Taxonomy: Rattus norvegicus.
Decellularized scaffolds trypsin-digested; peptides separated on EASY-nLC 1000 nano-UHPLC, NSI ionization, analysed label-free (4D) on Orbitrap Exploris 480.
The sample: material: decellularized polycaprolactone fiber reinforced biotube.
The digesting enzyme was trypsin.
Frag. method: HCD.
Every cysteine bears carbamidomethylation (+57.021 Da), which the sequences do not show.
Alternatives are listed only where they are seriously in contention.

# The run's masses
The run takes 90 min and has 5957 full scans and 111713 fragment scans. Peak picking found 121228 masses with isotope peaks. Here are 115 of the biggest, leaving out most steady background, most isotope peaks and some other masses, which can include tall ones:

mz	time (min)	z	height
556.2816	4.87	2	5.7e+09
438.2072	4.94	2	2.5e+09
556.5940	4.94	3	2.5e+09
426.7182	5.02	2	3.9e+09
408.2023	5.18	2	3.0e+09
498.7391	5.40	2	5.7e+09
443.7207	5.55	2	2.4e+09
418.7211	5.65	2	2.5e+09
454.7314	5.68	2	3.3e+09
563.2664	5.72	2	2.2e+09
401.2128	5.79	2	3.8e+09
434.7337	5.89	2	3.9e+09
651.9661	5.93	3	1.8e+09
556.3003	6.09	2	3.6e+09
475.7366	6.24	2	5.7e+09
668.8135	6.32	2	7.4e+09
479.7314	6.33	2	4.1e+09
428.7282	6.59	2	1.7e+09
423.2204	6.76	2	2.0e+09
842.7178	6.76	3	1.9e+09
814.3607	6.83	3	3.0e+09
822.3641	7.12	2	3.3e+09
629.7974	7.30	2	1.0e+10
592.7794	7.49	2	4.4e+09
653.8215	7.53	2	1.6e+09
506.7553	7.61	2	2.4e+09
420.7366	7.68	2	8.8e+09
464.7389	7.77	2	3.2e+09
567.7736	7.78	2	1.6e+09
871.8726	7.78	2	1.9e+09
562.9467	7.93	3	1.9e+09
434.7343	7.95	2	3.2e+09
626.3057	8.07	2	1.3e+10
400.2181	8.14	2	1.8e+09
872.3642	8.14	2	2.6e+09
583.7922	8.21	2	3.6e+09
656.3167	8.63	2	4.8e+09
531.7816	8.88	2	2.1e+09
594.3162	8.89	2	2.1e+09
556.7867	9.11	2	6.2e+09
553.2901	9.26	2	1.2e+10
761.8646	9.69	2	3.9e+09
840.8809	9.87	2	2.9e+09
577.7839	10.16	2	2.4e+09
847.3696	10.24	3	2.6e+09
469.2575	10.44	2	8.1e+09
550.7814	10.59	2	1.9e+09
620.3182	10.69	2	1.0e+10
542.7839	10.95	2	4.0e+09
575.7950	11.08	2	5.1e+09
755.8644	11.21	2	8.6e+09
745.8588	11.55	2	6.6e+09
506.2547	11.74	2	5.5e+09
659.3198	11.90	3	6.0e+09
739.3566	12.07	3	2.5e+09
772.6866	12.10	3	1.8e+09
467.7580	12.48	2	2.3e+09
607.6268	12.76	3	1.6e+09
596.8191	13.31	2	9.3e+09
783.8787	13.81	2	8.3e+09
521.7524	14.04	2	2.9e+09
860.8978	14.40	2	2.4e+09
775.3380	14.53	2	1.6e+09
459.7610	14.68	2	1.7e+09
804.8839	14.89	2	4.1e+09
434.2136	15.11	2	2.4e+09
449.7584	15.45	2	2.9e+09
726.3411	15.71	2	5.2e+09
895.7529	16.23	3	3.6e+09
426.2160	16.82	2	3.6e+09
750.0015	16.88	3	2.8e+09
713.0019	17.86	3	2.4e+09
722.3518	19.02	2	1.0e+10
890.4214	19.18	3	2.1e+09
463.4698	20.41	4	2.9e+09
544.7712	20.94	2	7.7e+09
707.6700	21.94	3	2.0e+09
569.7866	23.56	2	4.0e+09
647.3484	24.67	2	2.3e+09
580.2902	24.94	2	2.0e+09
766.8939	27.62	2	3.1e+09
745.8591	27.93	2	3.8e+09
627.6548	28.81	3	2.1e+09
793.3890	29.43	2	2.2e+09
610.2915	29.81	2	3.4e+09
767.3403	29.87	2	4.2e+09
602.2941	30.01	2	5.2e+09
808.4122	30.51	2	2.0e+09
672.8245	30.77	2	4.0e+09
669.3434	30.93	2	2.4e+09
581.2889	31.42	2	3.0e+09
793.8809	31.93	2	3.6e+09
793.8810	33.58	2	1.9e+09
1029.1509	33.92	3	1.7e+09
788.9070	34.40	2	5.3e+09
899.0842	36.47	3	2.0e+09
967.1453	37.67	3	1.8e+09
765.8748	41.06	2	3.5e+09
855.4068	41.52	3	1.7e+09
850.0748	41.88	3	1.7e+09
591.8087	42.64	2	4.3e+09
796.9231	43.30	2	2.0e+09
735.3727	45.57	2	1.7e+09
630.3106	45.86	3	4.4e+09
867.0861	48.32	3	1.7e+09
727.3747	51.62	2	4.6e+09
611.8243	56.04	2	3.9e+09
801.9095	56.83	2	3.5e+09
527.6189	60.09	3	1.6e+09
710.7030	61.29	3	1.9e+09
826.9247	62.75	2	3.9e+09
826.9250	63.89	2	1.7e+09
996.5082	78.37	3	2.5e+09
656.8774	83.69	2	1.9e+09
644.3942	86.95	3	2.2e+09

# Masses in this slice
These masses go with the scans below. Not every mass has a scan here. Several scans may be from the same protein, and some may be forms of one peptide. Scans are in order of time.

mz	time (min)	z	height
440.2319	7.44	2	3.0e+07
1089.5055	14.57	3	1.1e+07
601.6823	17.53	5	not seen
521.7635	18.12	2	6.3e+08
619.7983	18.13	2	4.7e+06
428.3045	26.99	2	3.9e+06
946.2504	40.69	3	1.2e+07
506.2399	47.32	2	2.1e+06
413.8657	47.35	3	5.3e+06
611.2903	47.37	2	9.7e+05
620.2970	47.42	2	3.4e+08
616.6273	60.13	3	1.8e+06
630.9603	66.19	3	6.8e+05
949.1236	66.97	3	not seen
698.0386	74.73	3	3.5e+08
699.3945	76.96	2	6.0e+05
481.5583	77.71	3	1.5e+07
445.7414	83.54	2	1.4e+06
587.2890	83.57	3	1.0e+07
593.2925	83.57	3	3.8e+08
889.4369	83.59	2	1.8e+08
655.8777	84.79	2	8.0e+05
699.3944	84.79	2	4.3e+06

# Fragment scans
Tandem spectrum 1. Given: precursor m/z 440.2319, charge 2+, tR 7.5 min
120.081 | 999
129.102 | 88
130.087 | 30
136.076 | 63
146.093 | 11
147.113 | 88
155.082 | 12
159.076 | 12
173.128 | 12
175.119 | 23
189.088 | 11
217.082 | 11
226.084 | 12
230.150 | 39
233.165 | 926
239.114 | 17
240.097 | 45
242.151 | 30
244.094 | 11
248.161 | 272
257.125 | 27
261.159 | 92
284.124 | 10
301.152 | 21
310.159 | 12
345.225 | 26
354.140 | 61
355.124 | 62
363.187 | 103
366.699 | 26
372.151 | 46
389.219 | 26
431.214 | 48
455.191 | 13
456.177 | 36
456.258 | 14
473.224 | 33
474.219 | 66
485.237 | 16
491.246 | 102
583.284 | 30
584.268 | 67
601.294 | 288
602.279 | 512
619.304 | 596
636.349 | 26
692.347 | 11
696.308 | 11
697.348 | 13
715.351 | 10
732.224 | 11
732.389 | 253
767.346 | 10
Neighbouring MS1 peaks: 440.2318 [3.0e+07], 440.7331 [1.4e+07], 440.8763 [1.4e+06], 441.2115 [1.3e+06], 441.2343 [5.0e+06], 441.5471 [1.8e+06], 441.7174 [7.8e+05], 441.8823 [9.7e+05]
Proposed sequence: FIQQDTK
Reliability: 99%
Next best: none close
Protein: Annexin A2 (Anxa2, Q07936)
Peaks accounted for:
y1: 147.113
y2: 248.161
y3: 363.187
y4: 491.246
y5: 619.304
y5(2+): 310.159
y6: 732.389
y6(2+): 366.699
b2: 261.159
b3: 389.219
y1-H2O: 129.102
y1-NH3: 130.087
y2-H2O: 230.150
y4-NH3: 474.219
y5-H2O: 601.294
y5-NH3: 602.279
y5-H2O(2+): 301.152
a2: 233.165
int DT-CO: 189.088
int DT: 217.082
int IQ: 242.151
int QD: 244.094
int QQ: 257.125
int QQD: 372.151
int IQQD: 485.237
imm F: 120.081

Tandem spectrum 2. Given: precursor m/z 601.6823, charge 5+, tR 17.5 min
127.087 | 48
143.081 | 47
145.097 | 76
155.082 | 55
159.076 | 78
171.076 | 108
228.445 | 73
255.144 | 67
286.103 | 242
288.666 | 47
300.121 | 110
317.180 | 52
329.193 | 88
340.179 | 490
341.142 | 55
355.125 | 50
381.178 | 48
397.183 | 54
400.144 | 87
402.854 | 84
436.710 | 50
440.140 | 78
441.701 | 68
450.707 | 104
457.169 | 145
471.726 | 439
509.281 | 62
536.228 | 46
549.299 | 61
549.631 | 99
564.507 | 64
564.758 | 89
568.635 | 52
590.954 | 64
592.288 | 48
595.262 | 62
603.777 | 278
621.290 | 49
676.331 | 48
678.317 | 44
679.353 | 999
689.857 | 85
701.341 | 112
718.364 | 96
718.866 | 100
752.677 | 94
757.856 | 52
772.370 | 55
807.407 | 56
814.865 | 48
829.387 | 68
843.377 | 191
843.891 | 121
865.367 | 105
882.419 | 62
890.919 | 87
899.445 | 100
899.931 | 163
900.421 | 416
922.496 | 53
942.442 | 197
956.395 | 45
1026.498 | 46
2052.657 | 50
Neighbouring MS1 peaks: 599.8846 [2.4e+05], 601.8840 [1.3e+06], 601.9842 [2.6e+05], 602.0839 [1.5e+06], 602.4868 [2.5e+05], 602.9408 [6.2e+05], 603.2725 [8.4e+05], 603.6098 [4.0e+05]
Proposed sequence: not identified

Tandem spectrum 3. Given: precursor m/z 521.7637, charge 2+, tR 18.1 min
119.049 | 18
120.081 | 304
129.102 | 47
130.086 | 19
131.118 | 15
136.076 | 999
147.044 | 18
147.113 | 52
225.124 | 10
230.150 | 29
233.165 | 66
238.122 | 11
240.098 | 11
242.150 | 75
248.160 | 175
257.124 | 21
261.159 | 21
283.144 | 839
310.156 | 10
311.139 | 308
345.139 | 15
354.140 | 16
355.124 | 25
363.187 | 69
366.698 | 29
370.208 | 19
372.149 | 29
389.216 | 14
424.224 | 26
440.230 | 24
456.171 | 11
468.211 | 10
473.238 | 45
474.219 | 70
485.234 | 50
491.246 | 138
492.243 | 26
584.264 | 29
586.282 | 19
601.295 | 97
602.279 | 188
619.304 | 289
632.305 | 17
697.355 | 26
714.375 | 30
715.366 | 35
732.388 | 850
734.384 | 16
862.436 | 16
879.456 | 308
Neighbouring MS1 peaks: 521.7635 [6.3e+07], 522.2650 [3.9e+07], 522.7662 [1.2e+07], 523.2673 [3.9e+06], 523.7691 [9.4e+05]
Relative to scan 1, the neutral mass is about 163.06 Da heavier. Recurring here: scan 1's y1, y2, y3, y4, y5, y5(2+), y6 and y6(2+). Moved by the same mass: scan 1's b2 to 424.224 (b3 here).
Proposed sequence: YFIQQDTK
Reliability: 99%
Next best: none close
Protein: Annexin A2 (Anxa2, Q07936)
Peaks accounted for:
y1: 147.113
y2: 248.160
y3: 363.187
y4: 491.246
y5: 619.304
y5(2+): 310.156
y6: 732.388
y6(2+): 366.698
y7: 879.456
y7(2+): 440.230
b2: 311.139
b3: 424.224
y1-H2O: 129.102
y1-NH3: 130.086
y2-H2O: 230.150
y4-H2O: 473.238
y4-NH3: 474.219
y5-H2O: 601.295
y5-NH3: 602.279
y6-H2O: 714.375
y6-NH3: 715.366
y7-NH3: 862.436
a2: 283.144
int FI-CO: 233.165
int IQ: 242.150
int QQ: 257.124
int FI: 261.159
int QDT: 345.139
int IQQ: 370.208
int QQD: 372.149
int FIQ: 389.216
int IQQD: 485.234
imm F: 120.081
imm Y: 136.076

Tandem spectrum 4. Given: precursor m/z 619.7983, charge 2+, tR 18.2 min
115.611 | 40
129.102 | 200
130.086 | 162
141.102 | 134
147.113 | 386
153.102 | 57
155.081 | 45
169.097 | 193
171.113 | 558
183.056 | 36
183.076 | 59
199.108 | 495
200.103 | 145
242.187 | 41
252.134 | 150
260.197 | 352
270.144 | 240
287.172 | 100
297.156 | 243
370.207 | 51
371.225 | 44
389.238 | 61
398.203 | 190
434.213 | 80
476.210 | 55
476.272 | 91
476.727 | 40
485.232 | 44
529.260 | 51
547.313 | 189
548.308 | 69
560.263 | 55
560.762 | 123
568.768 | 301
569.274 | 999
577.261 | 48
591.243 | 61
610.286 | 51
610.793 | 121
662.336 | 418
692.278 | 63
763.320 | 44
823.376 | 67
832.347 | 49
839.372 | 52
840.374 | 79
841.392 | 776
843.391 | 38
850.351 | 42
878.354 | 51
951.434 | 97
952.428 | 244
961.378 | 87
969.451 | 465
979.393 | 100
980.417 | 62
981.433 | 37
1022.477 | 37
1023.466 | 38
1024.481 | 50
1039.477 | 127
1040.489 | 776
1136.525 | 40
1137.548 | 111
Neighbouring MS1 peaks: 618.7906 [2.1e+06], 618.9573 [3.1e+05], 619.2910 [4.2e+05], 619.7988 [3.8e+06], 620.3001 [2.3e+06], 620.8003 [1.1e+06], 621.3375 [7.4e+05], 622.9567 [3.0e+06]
Proposed sequence: no confident match

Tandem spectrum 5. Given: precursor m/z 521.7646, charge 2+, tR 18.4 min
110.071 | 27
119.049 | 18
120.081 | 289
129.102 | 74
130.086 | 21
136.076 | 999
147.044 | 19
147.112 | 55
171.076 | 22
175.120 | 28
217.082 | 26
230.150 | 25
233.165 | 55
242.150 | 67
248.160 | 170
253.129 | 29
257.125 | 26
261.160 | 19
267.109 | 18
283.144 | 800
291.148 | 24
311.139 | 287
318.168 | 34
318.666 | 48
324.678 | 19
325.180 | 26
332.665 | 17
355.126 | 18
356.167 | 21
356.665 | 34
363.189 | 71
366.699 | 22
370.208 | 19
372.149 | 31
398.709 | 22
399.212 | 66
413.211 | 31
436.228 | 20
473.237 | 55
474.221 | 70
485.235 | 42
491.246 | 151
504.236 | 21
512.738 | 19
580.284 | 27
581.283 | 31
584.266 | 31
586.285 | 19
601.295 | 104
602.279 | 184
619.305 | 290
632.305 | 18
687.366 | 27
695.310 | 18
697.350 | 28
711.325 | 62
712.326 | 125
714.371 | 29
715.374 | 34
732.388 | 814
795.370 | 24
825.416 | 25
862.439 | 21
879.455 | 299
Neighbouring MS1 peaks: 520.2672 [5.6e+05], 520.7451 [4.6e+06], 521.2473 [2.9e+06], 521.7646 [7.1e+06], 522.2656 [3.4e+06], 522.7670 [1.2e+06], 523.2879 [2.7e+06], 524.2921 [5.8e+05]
The same precursor as scan 3 and at about the same time. Recurring here: that scan's y1, y2, y3, y4, y5, y6, y6(2+) and y7.
Proposed sequence: YFIQQDTK
Reliability: 99%
Next best: none close
Protein: Annexin A2 (Anxa2, Q07936)
Peaks accounted for:
y1: 147.112
y2: 248.160
y3: 363.189
y4: 491.246
y5: 619.305
y6: 732.388
y6(2+): 366.699
y7: 879.455
b2: 311.139
b6: 795.370
y1-H2O: 129.102
y1-NH3: 130.086
y2-H2O: 230.150
y4-H2O: 473.237
y4-NH3: 474.221
y5-H2O: 601.295
y5-NH3: 602.279
y6-H2O: 714.371
a2: 283.144
int DT: 217.082
int FI-CO: 233.165
int IQ: 242.150
int QQ: 257.125
int FI: 261.160
int IQQ: 370.208
int QQD: 372.149
int IQQD: 485.235
imm F: 120.081
imm Y: 136.076

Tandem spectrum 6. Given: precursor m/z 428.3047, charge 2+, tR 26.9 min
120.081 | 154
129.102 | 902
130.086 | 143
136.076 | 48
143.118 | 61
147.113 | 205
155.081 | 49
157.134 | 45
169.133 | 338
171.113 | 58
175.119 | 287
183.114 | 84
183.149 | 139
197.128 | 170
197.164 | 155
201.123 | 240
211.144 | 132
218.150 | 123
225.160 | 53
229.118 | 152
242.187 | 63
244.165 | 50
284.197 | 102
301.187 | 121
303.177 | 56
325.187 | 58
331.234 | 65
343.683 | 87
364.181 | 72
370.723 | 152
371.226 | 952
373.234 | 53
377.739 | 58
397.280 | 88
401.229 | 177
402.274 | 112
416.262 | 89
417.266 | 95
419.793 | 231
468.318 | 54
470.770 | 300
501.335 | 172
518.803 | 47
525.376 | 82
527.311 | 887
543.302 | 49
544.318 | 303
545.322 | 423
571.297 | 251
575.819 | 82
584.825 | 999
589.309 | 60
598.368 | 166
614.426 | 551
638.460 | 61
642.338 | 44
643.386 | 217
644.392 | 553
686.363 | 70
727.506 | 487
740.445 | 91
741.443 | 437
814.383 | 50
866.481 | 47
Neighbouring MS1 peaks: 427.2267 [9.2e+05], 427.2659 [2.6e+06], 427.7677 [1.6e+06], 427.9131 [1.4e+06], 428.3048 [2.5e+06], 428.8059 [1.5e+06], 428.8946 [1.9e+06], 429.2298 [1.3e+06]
Proposed sequence: KLLVALAK
Reliability: 99%
Next best: none close
Protein: Annexin A2 (Anxa2, Q07936)
Peaks accounted for:
y1: 147.113
y2: 218.150
y3: 331.234
y4: 402.274
y5: 501.335
y6: 614.426
y7: 727.506
b2: 242.187
b5: 525.376
b6: 638.460
y1-H2O: 129.102
y1-NH3: 130.086
y2-NH3: 201.123
b2-NH3: 225.160
precursor-NH3(2+): 419.793
int LVA: 284.197
int LLVA: 397.280
Probably mixed in: IPVQLQR (2+, m/z 427.27): y1 175.119, b2 211.144, y2 303.177, y3 416.262, y4 544.318, y5 643.386, y6 740.445

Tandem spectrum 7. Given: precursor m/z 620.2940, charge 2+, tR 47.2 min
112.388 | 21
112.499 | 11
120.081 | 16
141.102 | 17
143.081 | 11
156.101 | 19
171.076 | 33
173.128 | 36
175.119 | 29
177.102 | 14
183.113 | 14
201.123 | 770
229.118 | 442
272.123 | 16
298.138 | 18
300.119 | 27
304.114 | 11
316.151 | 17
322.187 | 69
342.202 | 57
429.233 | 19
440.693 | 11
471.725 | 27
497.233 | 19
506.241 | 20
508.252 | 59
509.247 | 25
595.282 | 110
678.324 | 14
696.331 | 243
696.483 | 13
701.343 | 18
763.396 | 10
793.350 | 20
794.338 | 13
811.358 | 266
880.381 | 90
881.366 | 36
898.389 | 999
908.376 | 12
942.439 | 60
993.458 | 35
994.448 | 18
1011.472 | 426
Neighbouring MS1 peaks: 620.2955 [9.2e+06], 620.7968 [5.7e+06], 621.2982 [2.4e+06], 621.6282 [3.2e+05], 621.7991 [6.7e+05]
Proposed sequence: DIISDTSGEFR
Reliability: 99%
Next best: none close
Protein: Annexin A2 (Anxa2, Q07936)
Peaks accounted for:
y1: 175.119
y2: 322.187
y4: 508.252
y5: 595.282
y6: 696.331
y7: 811.358
y8: 898.389
y9: 1011.472
y9(2+): 506.241
b2: 229.118
b3: 342.202
b4: 429.233
y6-H2O: 678.324
y7-H2O: 793.350
y7-NH3: 794.338
y8-H2O: 880.381
y8-NH3: 881.366
y8-H2O(2+): 440.693
y9-H2O: 993.458
y9-NH3: 994.448
y9-H2O(2+): 497.233
a2: 201.123
int ISD-H2O: 298.138
int SDT: 304.114
int ISD: 316.151
imm F: 120.081

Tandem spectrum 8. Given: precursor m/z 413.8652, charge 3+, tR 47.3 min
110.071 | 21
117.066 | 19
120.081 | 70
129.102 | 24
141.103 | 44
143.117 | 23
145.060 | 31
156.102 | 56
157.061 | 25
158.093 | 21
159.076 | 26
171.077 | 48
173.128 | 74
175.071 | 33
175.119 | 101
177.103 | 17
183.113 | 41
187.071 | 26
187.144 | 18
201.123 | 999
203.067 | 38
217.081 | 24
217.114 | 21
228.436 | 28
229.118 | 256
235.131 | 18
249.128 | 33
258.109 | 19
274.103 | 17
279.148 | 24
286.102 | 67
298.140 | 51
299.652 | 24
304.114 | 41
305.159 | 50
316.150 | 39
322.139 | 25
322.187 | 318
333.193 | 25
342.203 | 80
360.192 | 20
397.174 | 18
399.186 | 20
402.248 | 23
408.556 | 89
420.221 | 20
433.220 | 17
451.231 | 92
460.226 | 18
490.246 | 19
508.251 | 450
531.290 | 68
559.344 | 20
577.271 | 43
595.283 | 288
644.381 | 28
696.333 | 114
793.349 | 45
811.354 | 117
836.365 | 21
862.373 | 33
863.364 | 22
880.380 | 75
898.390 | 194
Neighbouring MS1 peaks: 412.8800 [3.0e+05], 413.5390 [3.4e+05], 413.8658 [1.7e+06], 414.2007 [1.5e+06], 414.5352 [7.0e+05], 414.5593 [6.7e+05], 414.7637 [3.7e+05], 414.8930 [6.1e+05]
The same neutral mass as scan 7, in a different charge state and at about the same time. Shared peaks include that scan's b3, y1, y2, y4, y5, y6, y7 and y8.
Proposed sequence: DIISDTSGEFR
Reliability: 99%
Next best: none close
Protein: Annexin A2 (Anxa2, Q07936)
Peaks accounted for:
y1: 175.119
y2: 322.187
y3: 451.231
y4: 508.251
y5: 595.283
y6: 696.333
y7: 811.354
y8: 898.390
b2: 229.118
b3: 342.203
y1-NH3: 158.093
y2-NH3: 305.159
y3-H2O: 433.220
y3-H2O(2+): 217.114
y4-H2O: 490.246
y5-H2O: 577.271
y7-H2O: 793.349
y7-H2O(2+): 397.174
y8-H2O: 880.380
a2: 201.123
int SG-CO: 117.066
int SG: 145.060
int GE-CO: 159.076
int SD-CO: 175.071
int GE: 187.071
int SD: 203.067
int DT: 217.081
int SGE: 274.103
int SDT-H2O: 286.102
int ISD-H2O: 298.140
int SDT: 304.114
int ISD: 316.150
imm F: 120.081

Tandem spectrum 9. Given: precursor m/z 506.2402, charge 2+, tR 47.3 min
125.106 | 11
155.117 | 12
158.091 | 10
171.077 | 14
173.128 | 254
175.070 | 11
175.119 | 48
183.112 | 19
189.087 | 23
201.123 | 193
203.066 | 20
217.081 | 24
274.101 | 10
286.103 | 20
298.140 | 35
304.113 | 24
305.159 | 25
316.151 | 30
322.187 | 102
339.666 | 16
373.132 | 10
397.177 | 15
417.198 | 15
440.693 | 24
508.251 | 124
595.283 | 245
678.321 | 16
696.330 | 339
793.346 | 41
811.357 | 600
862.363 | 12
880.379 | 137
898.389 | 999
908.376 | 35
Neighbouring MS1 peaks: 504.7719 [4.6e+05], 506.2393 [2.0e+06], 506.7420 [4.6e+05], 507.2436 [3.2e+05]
Relative to scan 7, this peptide measures about 228.11 Da lighter. Shared peaks include scan 7's y1, y2, y4, y5, y6, y7 and y8. Shifted by that mass: scan 7's b4 to 201.123 (b2 here).
Proposed sequence: ISDTSGEFR
Reliability: 99%
Next best: none close
Protein: Annexin A2 (Anxa2, Q07936)
Peaks accounted for:
y1: 175.119
y2: 322.187
y4: 508.251
y5: 595.283
y6: 696.330
y7: 811.357
y8: 898.389
b2: 201.123
b3: 316.151
b4: 417.198
y1-NH3: 158.091
y2-NH3: 305.159
y6-H2O: 678.321
y6-H2O(2+): 339.666
y7-H2O: 793.346
y7-H2O(2+): 397.177
y8-H2O: 880.379
y8-H2O(2+): 440.693
b2-H2O: 183.112
a2: 173.128
int TS-H2O: 171.077
int SD-CO: 175.070
int TS: 189.087
int SD: 203.066
int DT: 217.081
int SGE: 274.101
int SDT-H2O: 286.103
int SDT: 304.113

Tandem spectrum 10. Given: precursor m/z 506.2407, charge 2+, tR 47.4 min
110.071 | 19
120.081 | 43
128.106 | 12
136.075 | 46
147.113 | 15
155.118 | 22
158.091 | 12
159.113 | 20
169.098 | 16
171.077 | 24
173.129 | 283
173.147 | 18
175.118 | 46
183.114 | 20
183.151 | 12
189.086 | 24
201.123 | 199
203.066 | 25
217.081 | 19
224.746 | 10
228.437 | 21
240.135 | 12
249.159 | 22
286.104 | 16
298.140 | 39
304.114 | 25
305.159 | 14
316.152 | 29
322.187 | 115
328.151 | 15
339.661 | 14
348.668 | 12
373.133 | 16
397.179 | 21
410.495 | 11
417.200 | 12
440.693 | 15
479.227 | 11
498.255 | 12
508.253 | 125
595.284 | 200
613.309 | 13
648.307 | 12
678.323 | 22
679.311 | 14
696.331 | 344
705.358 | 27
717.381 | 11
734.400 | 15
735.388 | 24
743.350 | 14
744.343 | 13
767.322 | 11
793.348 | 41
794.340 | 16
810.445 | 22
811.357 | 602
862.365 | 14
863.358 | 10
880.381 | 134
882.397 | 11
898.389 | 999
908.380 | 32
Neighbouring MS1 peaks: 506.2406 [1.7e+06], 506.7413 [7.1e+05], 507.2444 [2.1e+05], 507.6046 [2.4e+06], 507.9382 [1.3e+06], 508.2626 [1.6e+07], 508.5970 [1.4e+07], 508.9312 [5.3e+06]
The same precursor as scan 9 and at about the same time. Shared peaks include that scan's b4, y1, y2, y4, y5, y6, y7 and y8.
Proposed sequence: ISDTSGEFR
Reliability: 99%
Next best: none close
Protein: Annexin A2 (Anxa2, Q07936)
Peaks accounted for:
y1: 175.118
y2: 322.187
y4: 508.253
y5: 595.284
y5(2+): 298.140
y6: 696.331
y6(2+): 348.668
y7: 811.357
y8: 898.389
b2: 201.123
b3: 316.152
b4: 417.200
y1-NH3: 158.091
y2-NH3: 305.159
y6-H2O: 678.323
y6-NH3: 679.311
y6-H2O(2+): 339.661
y7-H2O: 793.348
y7-NH3: 794.340
y7-H2O(2+): 397.179
y8-H2O: 880.381
y8-H2O(2+): 440.693
b2-H2O: 183.114
a2: 173.129
int TS-H2O: 171.077
int TS: 189.086
int SD: 203.066
int DT: 217.081
int SDT-H2O: 286.104
int SDT: 304.114
imm F: 120.081

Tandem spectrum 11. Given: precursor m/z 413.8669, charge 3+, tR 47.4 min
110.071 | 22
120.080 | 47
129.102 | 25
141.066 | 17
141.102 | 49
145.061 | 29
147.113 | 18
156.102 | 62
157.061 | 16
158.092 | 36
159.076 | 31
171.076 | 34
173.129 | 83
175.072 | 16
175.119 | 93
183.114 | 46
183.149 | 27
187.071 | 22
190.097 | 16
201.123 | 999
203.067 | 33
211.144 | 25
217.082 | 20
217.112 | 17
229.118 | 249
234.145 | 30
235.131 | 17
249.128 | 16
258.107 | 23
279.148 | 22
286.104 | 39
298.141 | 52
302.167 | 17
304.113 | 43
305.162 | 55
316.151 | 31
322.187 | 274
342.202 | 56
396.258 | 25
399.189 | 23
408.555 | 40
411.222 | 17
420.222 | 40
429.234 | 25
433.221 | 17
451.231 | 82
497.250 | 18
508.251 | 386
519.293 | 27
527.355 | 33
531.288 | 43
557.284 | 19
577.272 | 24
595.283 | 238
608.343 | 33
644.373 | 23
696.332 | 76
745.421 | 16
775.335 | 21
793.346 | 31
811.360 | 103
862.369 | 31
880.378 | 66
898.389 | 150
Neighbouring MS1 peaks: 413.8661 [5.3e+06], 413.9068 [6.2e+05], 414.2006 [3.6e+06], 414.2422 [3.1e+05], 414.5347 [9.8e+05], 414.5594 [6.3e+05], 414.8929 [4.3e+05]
The same precursor as scan 8 and at about the same time. Shared peaks include scan 8's y1, y2, y3, y4, y5, y6, y7 and y8.
Proposed sequence: DIISDTSGEFR
Reliability: 99%
Next best: none close
Protein: Annexin A2 (Anxa2, Q07936)
Peaks accounted for:
y1: 175.119
y2: 322.187
y3: 451.231
y4: 508.251
y5: 595.283
y6: 696.332
y7: 811.360
y8: 898.389
b2: 229.118
b3: 342.202
b4: 429.234
y1-NH3: 158.092
y2-NH3: 305.162
y3-H2O: 433.221
y3-H2O(2+): 217.112
y5-H2O: 577.272
y7-H2O: 793.346
y8-H2O: 880.378
b4-H2O: 411.222
a2: 201.123
int SG: 145.061
int GE-CO: 159.076
int SD-CO: 175.072
int GE: 187.071
int SD: 203.067
int DT: 217.082
int SDT-H2O: 286.104
int ISD-H2O: 298.141
int SDT: 304.113
int ISD: 316.151
imm F: 120.080

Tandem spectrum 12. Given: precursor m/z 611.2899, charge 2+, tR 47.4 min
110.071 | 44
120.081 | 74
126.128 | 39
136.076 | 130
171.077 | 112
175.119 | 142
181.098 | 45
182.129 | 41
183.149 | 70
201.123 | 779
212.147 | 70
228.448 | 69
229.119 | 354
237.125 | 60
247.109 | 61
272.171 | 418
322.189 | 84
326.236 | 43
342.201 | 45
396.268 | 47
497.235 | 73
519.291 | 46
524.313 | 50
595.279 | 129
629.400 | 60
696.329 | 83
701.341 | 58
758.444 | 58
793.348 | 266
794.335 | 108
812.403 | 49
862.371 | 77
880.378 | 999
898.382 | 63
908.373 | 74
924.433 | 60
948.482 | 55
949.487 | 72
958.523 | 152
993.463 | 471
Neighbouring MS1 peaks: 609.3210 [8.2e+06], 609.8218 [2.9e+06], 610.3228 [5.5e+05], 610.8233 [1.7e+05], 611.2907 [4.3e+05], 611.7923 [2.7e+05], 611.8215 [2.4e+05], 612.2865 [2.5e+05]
Against scan 7, the neutral mass is about 18.01 Da lighter. Recurring here: that scan's b2, b3, y1, y2, y5 and y6. Moved by the same mass, divided by the ion's charge: that scan's y7 to 793.348, y8 to 880.378, y9 to 993.463, y9(2+) to 497.235.
Proposed sequence: DIISD(-h2o)TSGEFR
Reliability: 75%
Next best: DIIS(-h2o)DTSGEFR [5%]; DIISDT(-h2o)SGEFR [5%]
Same sequence; the site is what is uncertain.
Protein: Annexin A2 (Anxa2, Q07936)
Peaks accounted for (best match):
y1: 175.119
y2: 322.189
y5: 595.279
y6: 696.329
y7: 793.348
y8: 880.378
y9: 993.463
y9(2+): 497.235
b2: 229.119
b3: 342.201
y8-H2O: 862.371
a2: 201.123
imm F: 120.081

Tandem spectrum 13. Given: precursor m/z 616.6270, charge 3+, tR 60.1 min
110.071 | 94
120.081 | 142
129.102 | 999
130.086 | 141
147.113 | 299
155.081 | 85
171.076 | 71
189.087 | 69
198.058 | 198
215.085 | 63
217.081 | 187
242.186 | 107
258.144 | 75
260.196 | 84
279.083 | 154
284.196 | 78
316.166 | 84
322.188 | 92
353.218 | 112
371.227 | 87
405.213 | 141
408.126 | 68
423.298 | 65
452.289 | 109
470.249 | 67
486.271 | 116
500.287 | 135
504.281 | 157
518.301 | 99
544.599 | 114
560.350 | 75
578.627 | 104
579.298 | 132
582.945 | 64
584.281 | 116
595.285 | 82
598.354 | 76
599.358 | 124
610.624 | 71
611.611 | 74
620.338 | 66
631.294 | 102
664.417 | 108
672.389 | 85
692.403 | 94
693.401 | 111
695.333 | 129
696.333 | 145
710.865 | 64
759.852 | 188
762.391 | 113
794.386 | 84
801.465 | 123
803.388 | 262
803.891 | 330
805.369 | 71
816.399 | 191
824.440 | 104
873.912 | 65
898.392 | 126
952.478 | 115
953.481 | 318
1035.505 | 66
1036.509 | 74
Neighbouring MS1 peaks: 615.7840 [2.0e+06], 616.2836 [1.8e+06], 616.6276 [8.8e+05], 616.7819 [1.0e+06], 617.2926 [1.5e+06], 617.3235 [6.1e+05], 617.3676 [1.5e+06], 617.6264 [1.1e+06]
Against scan 11, the neutral mass is about 608.28 Da heavier. The peaks in common include scan 11's y2, y5, y6 and y8.
Proposed sequence: TDLEKDIISDTSGEFR with a sodium ion in place of a proton (+21.982 Da); the site is not settled
Reliability: 90%
Next best: none close
Protein: Annexin A2 (Anxa2, Q07936)
Peaks accounted for:
y2: 322.188
y5: 595.285
y6: 696.333
y8: 898.392
y11(2+): 631.294
y12(2+): 695.333
y13(2+): 759.852
y14(2+): 816.399
y14(3+): 544.599
y15(2+): 873.912
y15(3+): 582.945
b2: 217.081
a2: 189.087
precursor-H2O(3+): 610.624
imm F: 120.081

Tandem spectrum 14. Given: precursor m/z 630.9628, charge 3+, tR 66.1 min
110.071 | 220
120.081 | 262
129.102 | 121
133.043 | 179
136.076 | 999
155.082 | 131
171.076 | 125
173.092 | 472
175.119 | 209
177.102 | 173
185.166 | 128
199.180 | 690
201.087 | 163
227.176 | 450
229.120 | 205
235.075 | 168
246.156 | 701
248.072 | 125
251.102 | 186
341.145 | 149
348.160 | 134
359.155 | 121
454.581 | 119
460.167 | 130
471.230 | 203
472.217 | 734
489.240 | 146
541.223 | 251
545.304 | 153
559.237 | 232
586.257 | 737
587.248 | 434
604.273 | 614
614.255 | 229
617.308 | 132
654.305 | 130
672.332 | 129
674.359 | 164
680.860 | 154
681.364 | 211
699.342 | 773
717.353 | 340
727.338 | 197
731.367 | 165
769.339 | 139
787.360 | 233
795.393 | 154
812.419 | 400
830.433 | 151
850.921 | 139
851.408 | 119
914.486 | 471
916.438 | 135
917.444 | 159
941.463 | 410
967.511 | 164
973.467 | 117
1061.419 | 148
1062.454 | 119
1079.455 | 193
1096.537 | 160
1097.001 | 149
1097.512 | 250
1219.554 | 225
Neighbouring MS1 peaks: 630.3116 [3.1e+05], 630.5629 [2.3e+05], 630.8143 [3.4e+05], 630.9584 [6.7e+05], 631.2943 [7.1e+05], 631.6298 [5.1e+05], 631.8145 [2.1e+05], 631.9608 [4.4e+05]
Proposed sequence: no confident match

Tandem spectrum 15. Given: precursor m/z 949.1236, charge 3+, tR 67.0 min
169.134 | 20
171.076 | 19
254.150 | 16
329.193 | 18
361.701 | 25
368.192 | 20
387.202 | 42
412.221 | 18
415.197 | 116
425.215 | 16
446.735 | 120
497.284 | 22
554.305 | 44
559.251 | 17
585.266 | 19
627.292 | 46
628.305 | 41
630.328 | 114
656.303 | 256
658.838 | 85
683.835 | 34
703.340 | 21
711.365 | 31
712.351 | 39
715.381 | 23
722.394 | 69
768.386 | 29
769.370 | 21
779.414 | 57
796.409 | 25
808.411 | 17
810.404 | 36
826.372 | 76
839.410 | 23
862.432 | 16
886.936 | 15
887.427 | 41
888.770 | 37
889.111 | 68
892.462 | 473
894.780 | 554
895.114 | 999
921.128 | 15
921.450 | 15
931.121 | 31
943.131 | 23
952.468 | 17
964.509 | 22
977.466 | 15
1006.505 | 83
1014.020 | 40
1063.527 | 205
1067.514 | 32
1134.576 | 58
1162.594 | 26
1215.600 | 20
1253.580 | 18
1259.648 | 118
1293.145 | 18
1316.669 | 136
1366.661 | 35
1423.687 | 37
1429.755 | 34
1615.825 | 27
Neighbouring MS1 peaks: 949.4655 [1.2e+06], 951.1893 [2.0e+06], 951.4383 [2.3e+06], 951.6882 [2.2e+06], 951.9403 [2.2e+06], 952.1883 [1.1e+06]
Proposed sequence: AHEFLNPLFWDSEVPGTSLWQSER
Reliability: 35%
Next best: AHEFLNPLFWDSEPVGTSLWQSER [15%]
The peaks leave doubt about the order of one residue pair.
Protein: TLE family member 6, subcortical maternal complex member (Tle6, F1LXS4), if the peptide is right
Peaks accounted for (best match):
y8: 1006.505
y9: 1063.527
y11: 1259.648
y11(2+): 630.328
b6: 712.351
precursor-H2O(3+): 943.131

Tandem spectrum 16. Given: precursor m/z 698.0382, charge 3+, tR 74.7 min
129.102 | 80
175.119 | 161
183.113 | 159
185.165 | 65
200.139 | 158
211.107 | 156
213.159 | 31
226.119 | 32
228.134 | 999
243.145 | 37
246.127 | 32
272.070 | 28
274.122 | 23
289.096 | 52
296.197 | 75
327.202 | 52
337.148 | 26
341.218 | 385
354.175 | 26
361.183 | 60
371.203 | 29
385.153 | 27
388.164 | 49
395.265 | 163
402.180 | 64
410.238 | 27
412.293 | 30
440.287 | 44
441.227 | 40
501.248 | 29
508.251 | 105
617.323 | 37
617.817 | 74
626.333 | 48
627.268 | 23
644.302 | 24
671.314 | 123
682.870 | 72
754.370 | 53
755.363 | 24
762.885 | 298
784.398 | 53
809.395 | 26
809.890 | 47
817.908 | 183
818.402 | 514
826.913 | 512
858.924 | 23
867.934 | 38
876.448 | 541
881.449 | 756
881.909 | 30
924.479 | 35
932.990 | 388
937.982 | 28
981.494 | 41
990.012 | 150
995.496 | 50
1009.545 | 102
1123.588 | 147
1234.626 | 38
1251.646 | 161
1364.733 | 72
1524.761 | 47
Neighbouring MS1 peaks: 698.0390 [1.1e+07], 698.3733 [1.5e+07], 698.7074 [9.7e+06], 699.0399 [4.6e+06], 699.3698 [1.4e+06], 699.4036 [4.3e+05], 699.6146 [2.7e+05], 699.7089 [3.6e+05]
Proposed sequence: LNLVQCIQNKPLYFADR
Reliability: 99%
Next best: none close
Protein: Annexin A2 (Anxa2, Q07936)
Peaks accounted for:
y1: 175.119
y3: 361.183
y4: 508.251
y5: 671.314
y6: 784.398
y7: 881.449
y7(2+): 441.227
y8: 1009.545
y9: 1123.588
y10: 1251.646
y10(2+): 626.333
y11: 1364.733
y11(2+): 682.870
y12: 1524.761
y12(2+): 762.885
y13(2+): 826.913
y14(2+): 876.448
y15(2+): 932.990
y16(2+): 990.012
b2: 228.134
b3: 341.218
b4: 440.287
y10-NH3: 1234.626
y10-H2O(2+): 617.323
y10-NH3(2+): 617.817
y12-NH3(2+): 754.370
y13-H2O(2+): 817.908
y13-NH3(2+): 818.402
y14-NH3(2+): 867.934
y15-NH3(2+): 924.479
y16-NH3(2+): 981.494
b2-NH3: 211.107
a2: 200.139
a4: 412.293
int LV-CO: 185.165
int LV: 213.159
int NK: 243.145
int CI-CO: 246.127
int CI: 274.122
int QC: 289.096
int NLV: 327.202
int QNK: 371.203
int VQC: 388.164
int QCI: 402.180
int LVQC: 501.248

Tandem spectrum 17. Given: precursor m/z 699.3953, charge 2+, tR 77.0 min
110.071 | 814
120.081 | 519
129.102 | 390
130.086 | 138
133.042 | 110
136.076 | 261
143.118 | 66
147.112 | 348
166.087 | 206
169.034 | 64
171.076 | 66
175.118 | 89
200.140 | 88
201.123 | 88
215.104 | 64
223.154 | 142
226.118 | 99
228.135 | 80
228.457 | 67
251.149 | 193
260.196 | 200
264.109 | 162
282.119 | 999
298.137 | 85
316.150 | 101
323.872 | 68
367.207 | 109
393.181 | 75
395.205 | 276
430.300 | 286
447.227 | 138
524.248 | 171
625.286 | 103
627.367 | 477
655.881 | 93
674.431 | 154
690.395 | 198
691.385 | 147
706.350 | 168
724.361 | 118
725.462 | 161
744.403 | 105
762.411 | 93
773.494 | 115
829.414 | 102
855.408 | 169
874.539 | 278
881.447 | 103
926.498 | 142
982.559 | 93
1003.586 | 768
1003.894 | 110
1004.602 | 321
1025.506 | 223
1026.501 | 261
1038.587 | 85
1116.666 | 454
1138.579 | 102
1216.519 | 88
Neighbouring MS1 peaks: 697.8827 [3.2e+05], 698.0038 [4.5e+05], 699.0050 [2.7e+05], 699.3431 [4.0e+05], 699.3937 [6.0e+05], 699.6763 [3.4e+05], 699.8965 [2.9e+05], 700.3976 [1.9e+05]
Proposed sequence: SGHLETVMLGLLK
Reliability: 99%
Next best: none close
Protein: Annexin A2 (Anxa2, Q07936)
Peaks accounted for:
y1: 147.112
y2: 260.196
y4: 430.300
y6: 674.431
y7: 773.494
y8: 874.539
y9: 1003.586
y10: 1116.666
y11(2+): 627.367
y12(2+): 655.881
b3: 282.119
b4: 395.205
b5: 524.248
b6: 625.286
b7: 724.361
b8: 855.408
b10: 1025.506
b11: 1138.579
y1-H2O: 129.102
y1-NH3: 130.086
b3-H2O: 264.109
b7-H2O: 706.350
a4: 367.207
precursor-H2O(2+): 690.395
int TV: 201.123
int HL-CO: 223.154
int HL: 251.149
imm H: 110.071
b10 isotope: 1026.501

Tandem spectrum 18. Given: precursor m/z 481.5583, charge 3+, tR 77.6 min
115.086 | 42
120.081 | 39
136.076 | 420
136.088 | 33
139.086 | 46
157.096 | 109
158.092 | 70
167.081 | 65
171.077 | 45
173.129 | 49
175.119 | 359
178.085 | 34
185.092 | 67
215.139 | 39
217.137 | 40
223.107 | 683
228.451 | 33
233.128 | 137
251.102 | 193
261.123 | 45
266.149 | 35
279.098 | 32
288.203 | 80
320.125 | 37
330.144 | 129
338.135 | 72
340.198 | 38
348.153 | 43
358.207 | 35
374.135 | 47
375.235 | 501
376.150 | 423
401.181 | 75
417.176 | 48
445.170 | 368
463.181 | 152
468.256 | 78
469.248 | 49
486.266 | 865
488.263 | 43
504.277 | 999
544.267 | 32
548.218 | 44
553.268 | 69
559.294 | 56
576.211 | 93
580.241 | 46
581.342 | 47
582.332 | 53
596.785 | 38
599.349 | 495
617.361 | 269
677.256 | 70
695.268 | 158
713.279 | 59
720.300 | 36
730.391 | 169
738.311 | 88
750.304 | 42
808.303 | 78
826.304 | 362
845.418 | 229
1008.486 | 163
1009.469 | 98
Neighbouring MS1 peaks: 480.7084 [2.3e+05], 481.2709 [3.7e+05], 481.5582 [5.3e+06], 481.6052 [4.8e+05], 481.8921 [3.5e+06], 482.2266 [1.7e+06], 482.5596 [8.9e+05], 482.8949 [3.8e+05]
Proposed sequence: not identified

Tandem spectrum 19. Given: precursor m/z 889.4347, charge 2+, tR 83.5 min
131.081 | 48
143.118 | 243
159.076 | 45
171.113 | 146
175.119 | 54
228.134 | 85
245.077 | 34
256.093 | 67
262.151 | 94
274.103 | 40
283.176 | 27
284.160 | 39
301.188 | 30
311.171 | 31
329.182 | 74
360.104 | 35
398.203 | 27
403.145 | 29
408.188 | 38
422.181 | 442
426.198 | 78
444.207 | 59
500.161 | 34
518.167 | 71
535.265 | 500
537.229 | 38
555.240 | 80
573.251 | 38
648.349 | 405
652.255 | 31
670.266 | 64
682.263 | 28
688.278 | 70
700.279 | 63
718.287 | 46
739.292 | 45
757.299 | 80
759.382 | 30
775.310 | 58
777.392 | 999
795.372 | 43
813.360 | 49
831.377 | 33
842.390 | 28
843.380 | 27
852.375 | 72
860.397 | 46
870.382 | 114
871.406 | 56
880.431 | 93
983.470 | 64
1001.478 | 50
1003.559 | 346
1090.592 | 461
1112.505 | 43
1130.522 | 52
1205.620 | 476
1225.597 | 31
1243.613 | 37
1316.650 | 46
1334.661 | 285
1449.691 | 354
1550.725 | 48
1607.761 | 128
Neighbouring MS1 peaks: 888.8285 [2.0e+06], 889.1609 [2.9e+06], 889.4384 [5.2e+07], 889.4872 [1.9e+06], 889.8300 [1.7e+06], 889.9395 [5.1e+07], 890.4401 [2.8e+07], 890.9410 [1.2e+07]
Proposed sequence: GLGTDEDSLIEIICSR
Reliability: 99%
Next best: none close
Protein: Annexin A2 (Anxa2, Q07936)
Peaks accounted for:
y1: 175.119
y2: 262.151
y3: 422.181
y4: 535.265
y5: 648.349
y6: 777.392
y8: 1003.559
y9: 1090.592
y10: 1205.620
y11: 1334.661
y12: 1449.691
y13: 1550.725
y14: 1607.761
b2: 171.113
b3: 228.134
b4: 329.182
b5: 444.207
b6: 573.251
b7: 688.278
b8: 775.310
b10: 1001.478
b11: 1130.522
b12: 1243.613
y6-H2O: 759.382
y11-H2O: 1316.650
y14-H2O(2+): 795.372
b4-H2O: 311.171
b5-H2O: 426.198
b6-H2O: 555.240
b7-H2O: 670.266
b8-H2O: 757.299
b9-H2O: 870.382
b10-H2O: 983.470
b11-H2O: 1112.505
b12-H2O: 1225.597
a2: 143.118
a4: 301.188
precursor-H2O(2+): 880.431
int GT-CO: 131.081
int GT: 159.076
int DE: 245.077
int GTD-H2O: 256.093
int GTD: 274.103
int DED: 360.104
int GTDE: 403.145

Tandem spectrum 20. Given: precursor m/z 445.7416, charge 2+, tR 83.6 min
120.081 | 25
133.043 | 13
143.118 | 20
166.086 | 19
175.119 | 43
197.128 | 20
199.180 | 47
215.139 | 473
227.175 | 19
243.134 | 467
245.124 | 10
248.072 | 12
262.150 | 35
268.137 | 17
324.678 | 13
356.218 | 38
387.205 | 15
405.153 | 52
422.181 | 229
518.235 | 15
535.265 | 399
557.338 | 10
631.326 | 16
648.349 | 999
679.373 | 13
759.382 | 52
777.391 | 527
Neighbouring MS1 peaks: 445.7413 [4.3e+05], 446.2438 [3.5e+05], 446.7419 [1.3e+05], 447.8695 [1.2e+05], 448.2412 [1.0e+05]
Compared with scan 19, the neutral mass is about 887.39 Da lighter. Recurring here: scan 19's y1, y2, y3, y4, y5 and y6. Moved by the same mass: that scan's b11 to 243.134 (b2 here), b12 to 356.218 (b3 here).
Proposed sequence: IEIICSR
Reliability: 99%
Next best: none close
Protein: Annexin A2 (Anxa2, Q07936)
Peaks accounted for:
y1: 175.119
y2: 262.150
y3: 422.181
y4: 535.265
y4(2+): 268.137
y5: 648.349
y5(2+): 324.678
y6: 777.391
b2: 243.134
b3: 356.218
y2-NH3: 245.124
y3-NH3: 405.153
y4-NH3: 518.235
y5-NH3: 631.326
y6-H2O: 759.382
a2: 215.139
int II-CO: 199.180
int II: 227.175
int CS: 248.072
int IIC: 387.205
imm C(cam): 133.043

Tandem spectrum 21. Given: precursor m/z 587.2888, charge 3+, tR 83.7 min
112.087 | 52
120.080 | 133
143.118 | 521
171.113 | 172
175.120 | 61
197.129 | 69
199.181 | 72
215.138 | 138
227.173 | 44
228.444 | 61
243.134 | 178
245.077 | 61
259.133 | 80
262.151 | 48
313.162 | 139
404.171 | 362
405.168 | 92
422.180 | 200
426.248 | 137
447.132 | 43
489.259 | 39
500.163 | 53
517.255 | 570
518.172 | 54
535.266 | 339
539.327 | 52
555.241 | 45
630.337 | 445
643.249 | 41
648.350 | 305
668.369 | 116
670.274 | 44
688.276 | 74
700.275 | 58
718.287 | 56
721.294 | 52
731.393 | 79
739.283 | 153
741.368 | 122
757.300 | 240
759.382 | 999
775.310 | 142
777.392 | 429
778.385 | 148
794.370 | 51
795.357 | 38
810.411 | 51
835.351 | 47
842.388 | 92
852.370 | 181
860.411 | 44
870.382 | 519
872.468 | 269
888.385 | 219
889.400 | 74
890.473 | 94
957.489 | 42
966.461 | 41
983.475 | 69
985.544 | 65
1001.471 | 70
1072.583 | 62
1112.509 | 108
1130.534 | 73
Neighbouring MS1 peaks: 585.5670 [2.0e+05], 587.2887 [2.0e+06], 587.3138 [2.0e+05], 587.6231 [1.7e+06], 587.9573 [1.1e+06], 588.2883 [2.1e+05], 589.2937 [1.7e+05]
Proposed sequence: GLGTDEDSLIEIICS(-h2o)R
Reliability: 40%
Next best: GLGTDEDSLIE(-h2o)IICSR [40%]
Same sequence; the site is what is uncertain.
Protein: Annexin A2 (Anxa2, Q07936), if the peptide is right
Peaks accounted for (best match):
y1: 175.120
y3: 404.171
y4: 517.255
y4(2+): 259.133
y5: 630.337
y6: 759.382
y7: 872.468
y8: 985.544
y9: 1072.583
b2: 171.113
b7: 688.276
b8: 775.310
b9: 888.385
b10: 1001.471
b11: 1130.534
y6-H2O: 741.368
b6-H2O: 555.241
b7-H2O: 670.274
b8-H2O: 757.300
b9-H2O: 870.382
b10-H2O: 983.475
b11-H2O: 1112.509
a2: 143.118
int LI-CO: 199.181
int IE-CO: 215.138
int LI: 227.173
int IE: 243.134
int DE: 245.077
imm R-NH3: 112.087

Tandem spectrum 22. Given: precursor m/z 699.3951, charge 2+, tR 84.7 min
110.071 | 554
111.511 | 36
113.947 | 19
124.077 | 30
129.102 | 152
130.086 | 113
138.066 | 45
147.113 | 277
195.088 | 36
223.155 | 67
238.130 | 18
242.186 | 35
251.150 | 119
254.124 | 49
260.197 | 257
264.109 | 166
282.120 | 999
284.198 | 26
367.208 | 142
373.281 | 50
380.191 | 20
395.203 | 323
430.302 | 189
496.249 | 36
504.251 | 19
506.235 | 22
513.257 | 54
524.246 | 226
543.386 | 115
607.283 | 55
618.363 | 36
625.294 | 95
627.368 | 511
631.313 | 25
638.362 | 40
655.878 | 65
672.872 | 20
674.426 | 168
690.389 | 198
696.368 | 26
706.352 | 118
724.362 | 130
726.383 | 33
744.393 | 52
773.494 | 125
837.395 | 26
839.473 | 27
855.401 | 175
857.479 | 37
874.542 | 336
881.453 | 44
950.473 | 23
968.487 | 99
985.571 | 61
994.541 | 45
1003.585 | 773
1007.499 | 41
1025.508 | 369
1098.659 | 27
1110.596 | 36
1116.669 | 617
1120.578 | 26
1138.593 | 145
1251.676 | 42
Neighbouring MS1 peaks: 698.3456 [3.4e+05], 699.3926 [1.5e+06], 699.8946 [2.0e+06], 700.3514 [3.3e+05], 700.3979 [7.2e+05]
The same precursor as scan 17, but 8 min later. The peaks in common include scan 17's y4, y6, y7, y8, y9, y10, y11(2+) and y12(2+).
Proposed sequence: SGHLETVMLGLLK
Reliability: 99%
Next best: none close
Protein: Annexin A2 (Anxa2, Q07936)
Peaks accounted for:
y1: 147.113
y2: 260.197
y3: 373.281
y4: 430.302
y5: 543.386
y6: 674.426
y7: 773.494
y8: 874.542
y9: 1003.585
y10: 1116.669
y11(2+): 627.368
y12(2+): 655.878
b3: 282.120
b4: 395.203
b5: 524.246
b6: 625.294
b7: 724.362
b8: 855.401
b9: 968.487
b10: 1025.508
b10(2+): 513.257
b11: 1138.593
b12: 1251.676
y1-H2O: 129.102
y1-NH3: 130.086
y2-H2O: 242.186
y9-H2O: 985.571
y10-H2O: 1098.659
y11-H2O(2+): 618.363
b3-H2O: 264.109
b5-H2O: 506.235
b6-H2O: 607.283
b7-H2O: 706.352
b8-H2O: 837.395
b9-H2O: 950.473
b10-H2O: 1007.499
b10-H2O(2+): 504.251
b11-H2O: 1120.578
a3: 254.124
a4: 367.208
a5: 496.249
a7: 696.368
a11: 1110.596
precursor-H2O(2+): 690.389
int GH: 195.088
int HL-CO: 223.155
int HL: 251.150
int LGL: 284.198
int HLE: 380.191
imm H: 110.071

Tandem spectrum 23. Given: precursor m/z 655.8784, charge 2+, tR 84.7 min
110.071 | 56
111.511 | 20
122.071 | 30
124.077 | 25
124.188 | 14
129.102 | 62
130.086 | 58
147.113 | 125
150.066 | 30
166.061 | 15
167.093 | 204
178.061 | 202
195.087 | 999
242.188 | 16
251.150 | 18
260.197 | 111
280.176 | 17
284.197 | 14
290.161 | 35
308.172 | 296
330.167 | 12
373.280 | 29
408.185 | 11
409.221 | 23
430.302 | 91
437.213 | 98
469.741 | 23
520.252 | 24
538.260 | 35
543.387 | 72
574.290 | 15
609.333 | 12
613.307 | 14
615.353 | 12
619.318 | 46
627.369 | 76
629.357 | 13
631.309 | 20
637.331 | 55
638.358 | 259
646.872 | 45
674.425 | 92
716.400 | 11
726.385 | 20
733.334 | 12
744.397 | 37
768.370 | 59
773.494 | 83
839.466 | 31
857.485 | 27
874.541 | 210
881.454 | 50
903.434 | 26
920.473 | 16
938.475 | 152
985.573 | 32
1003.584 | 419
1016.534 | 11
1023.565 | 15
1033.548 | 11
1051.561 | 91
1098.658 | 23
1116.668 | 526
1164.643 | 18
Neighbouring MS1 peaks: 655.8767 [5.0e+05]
Compared with scan 22, this peptide measures about 87.03 Da lighter. The two peak together, so the shorter may have broken off the longer in the ion source. The peaks in common include that scan's y4, y5, y6, y7, y8, y9, y10 and y11(2+). Shifted by that mass: that scan's b3 to 195.087 (b2 here), b4 to 308.172 (b3 here), b5 to 437.213 (b4 here), b6 to 538.260 (b5 here), b7 to 637.331 (b6 here).
Proposed sequence: GHLETVMLGLLK
Reliability: 99%
Next best: none close
Protein: Annexin A2 (Anxa2, Q07936)
Peaks accounted for:
y1: 147.113
y2: 260.197
y3: 373.280
y4: 430.302
y5: 543.387
y6: 674.425
y7: 773.494
y8: 874.541
y9: 1003.584
y10: 1116.668
y11(2+): 627.369
b2: 195.087
b3: 308.172
b4: 437.213
b5: 538.260
b6: 637.331
b7: 768.370
b8: 881.454
b9: 938.475
b9(2+): 469.741
b10: 1051.561
b11: 1164.643
y1-H2O: 129.102
y1-NH3: 130.086
y2-H2O: 242.188
y9-H2O: 985.573
y10-H2O: 1098.658
b3-H2O: 290.161
b5-H2O: 520.252
b6-H2O: 619.318
b9-H2O: 920.473
b10-H2O: 1033.548
a2: 167.093
a3: 280.176
a4: 409.221
a6: 609.333
a10: 1023.565
precursor-H2O(2+): 646.872
int HL: 251.150
int LGL: 284.197
int ETV: 330.167
imm H: 110.071

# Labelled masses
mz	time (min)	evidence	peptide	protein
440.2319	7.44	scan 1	FIQQDTK	Anxa2
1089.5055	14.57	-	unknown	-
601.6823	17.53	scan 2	unknown	-
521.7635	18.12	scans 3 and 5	YFIQQDTK	Anxa2
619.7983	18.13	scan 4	unknown	-
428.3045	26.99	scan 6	KLLVALAK	Anxa2
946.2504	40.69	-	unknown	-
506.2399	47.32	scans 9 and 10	ISDTSGEFR	Anxa2
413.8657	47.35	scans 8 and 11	DIISDTSGEFR	Anxa2
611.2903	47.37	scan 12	DIISD(-h2o)TSGEFR (site uncertain)	Anxa2
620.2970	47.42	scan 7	DIISDTSGEFR	Anxa2
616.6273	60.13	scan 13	TDLEKDIISDTSGEFR with a sodium ion in place of a proton (+21.982 Da) (unlocalised)	Anxa2
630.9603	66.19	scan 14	unknown	-
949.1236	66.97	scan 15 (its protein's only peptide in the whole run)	AHEFLNPLFWDSEVPGTSLWQSER (only a guess)	Tle6, if the peptide is right (rests on one peptide)
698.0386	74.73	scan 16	LNLVQCIQNKPLYFADR	Anxa2
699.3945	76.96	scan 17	SGHLETVMLGLLK	Anxa2
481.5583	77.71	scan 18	unknown	-
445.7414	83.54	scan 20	IEIICSR	Anxa2
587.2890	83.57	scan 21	GLGTDEDSLIEIICS(-h2o)R (only a guess)	Anxa2, if the peptide is right
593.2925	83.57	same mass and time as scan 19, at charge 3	GLGTDEDSLIEIICSR	Anxa2
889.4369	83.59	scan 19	GLGTDEDSLIEIICSR	Anxa2
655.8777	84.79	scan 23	GHLETVMLGLLK	Anxa2
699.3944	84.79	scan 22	SGHLETVMLGLLK	Anxa2

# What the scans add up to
- Scans 1, 3, 5, 6, 7, 8, 9, 10, 11, 12, 13, 16, 17, 19, 20, 22 and 23: 11 peptides of Annexin A2 (Anxa2, Q07936). These scans cover residues 92-104, 120-135, 153-176, 257-273 and 317-324 of its 339 residues. Scan 21 may belong here too.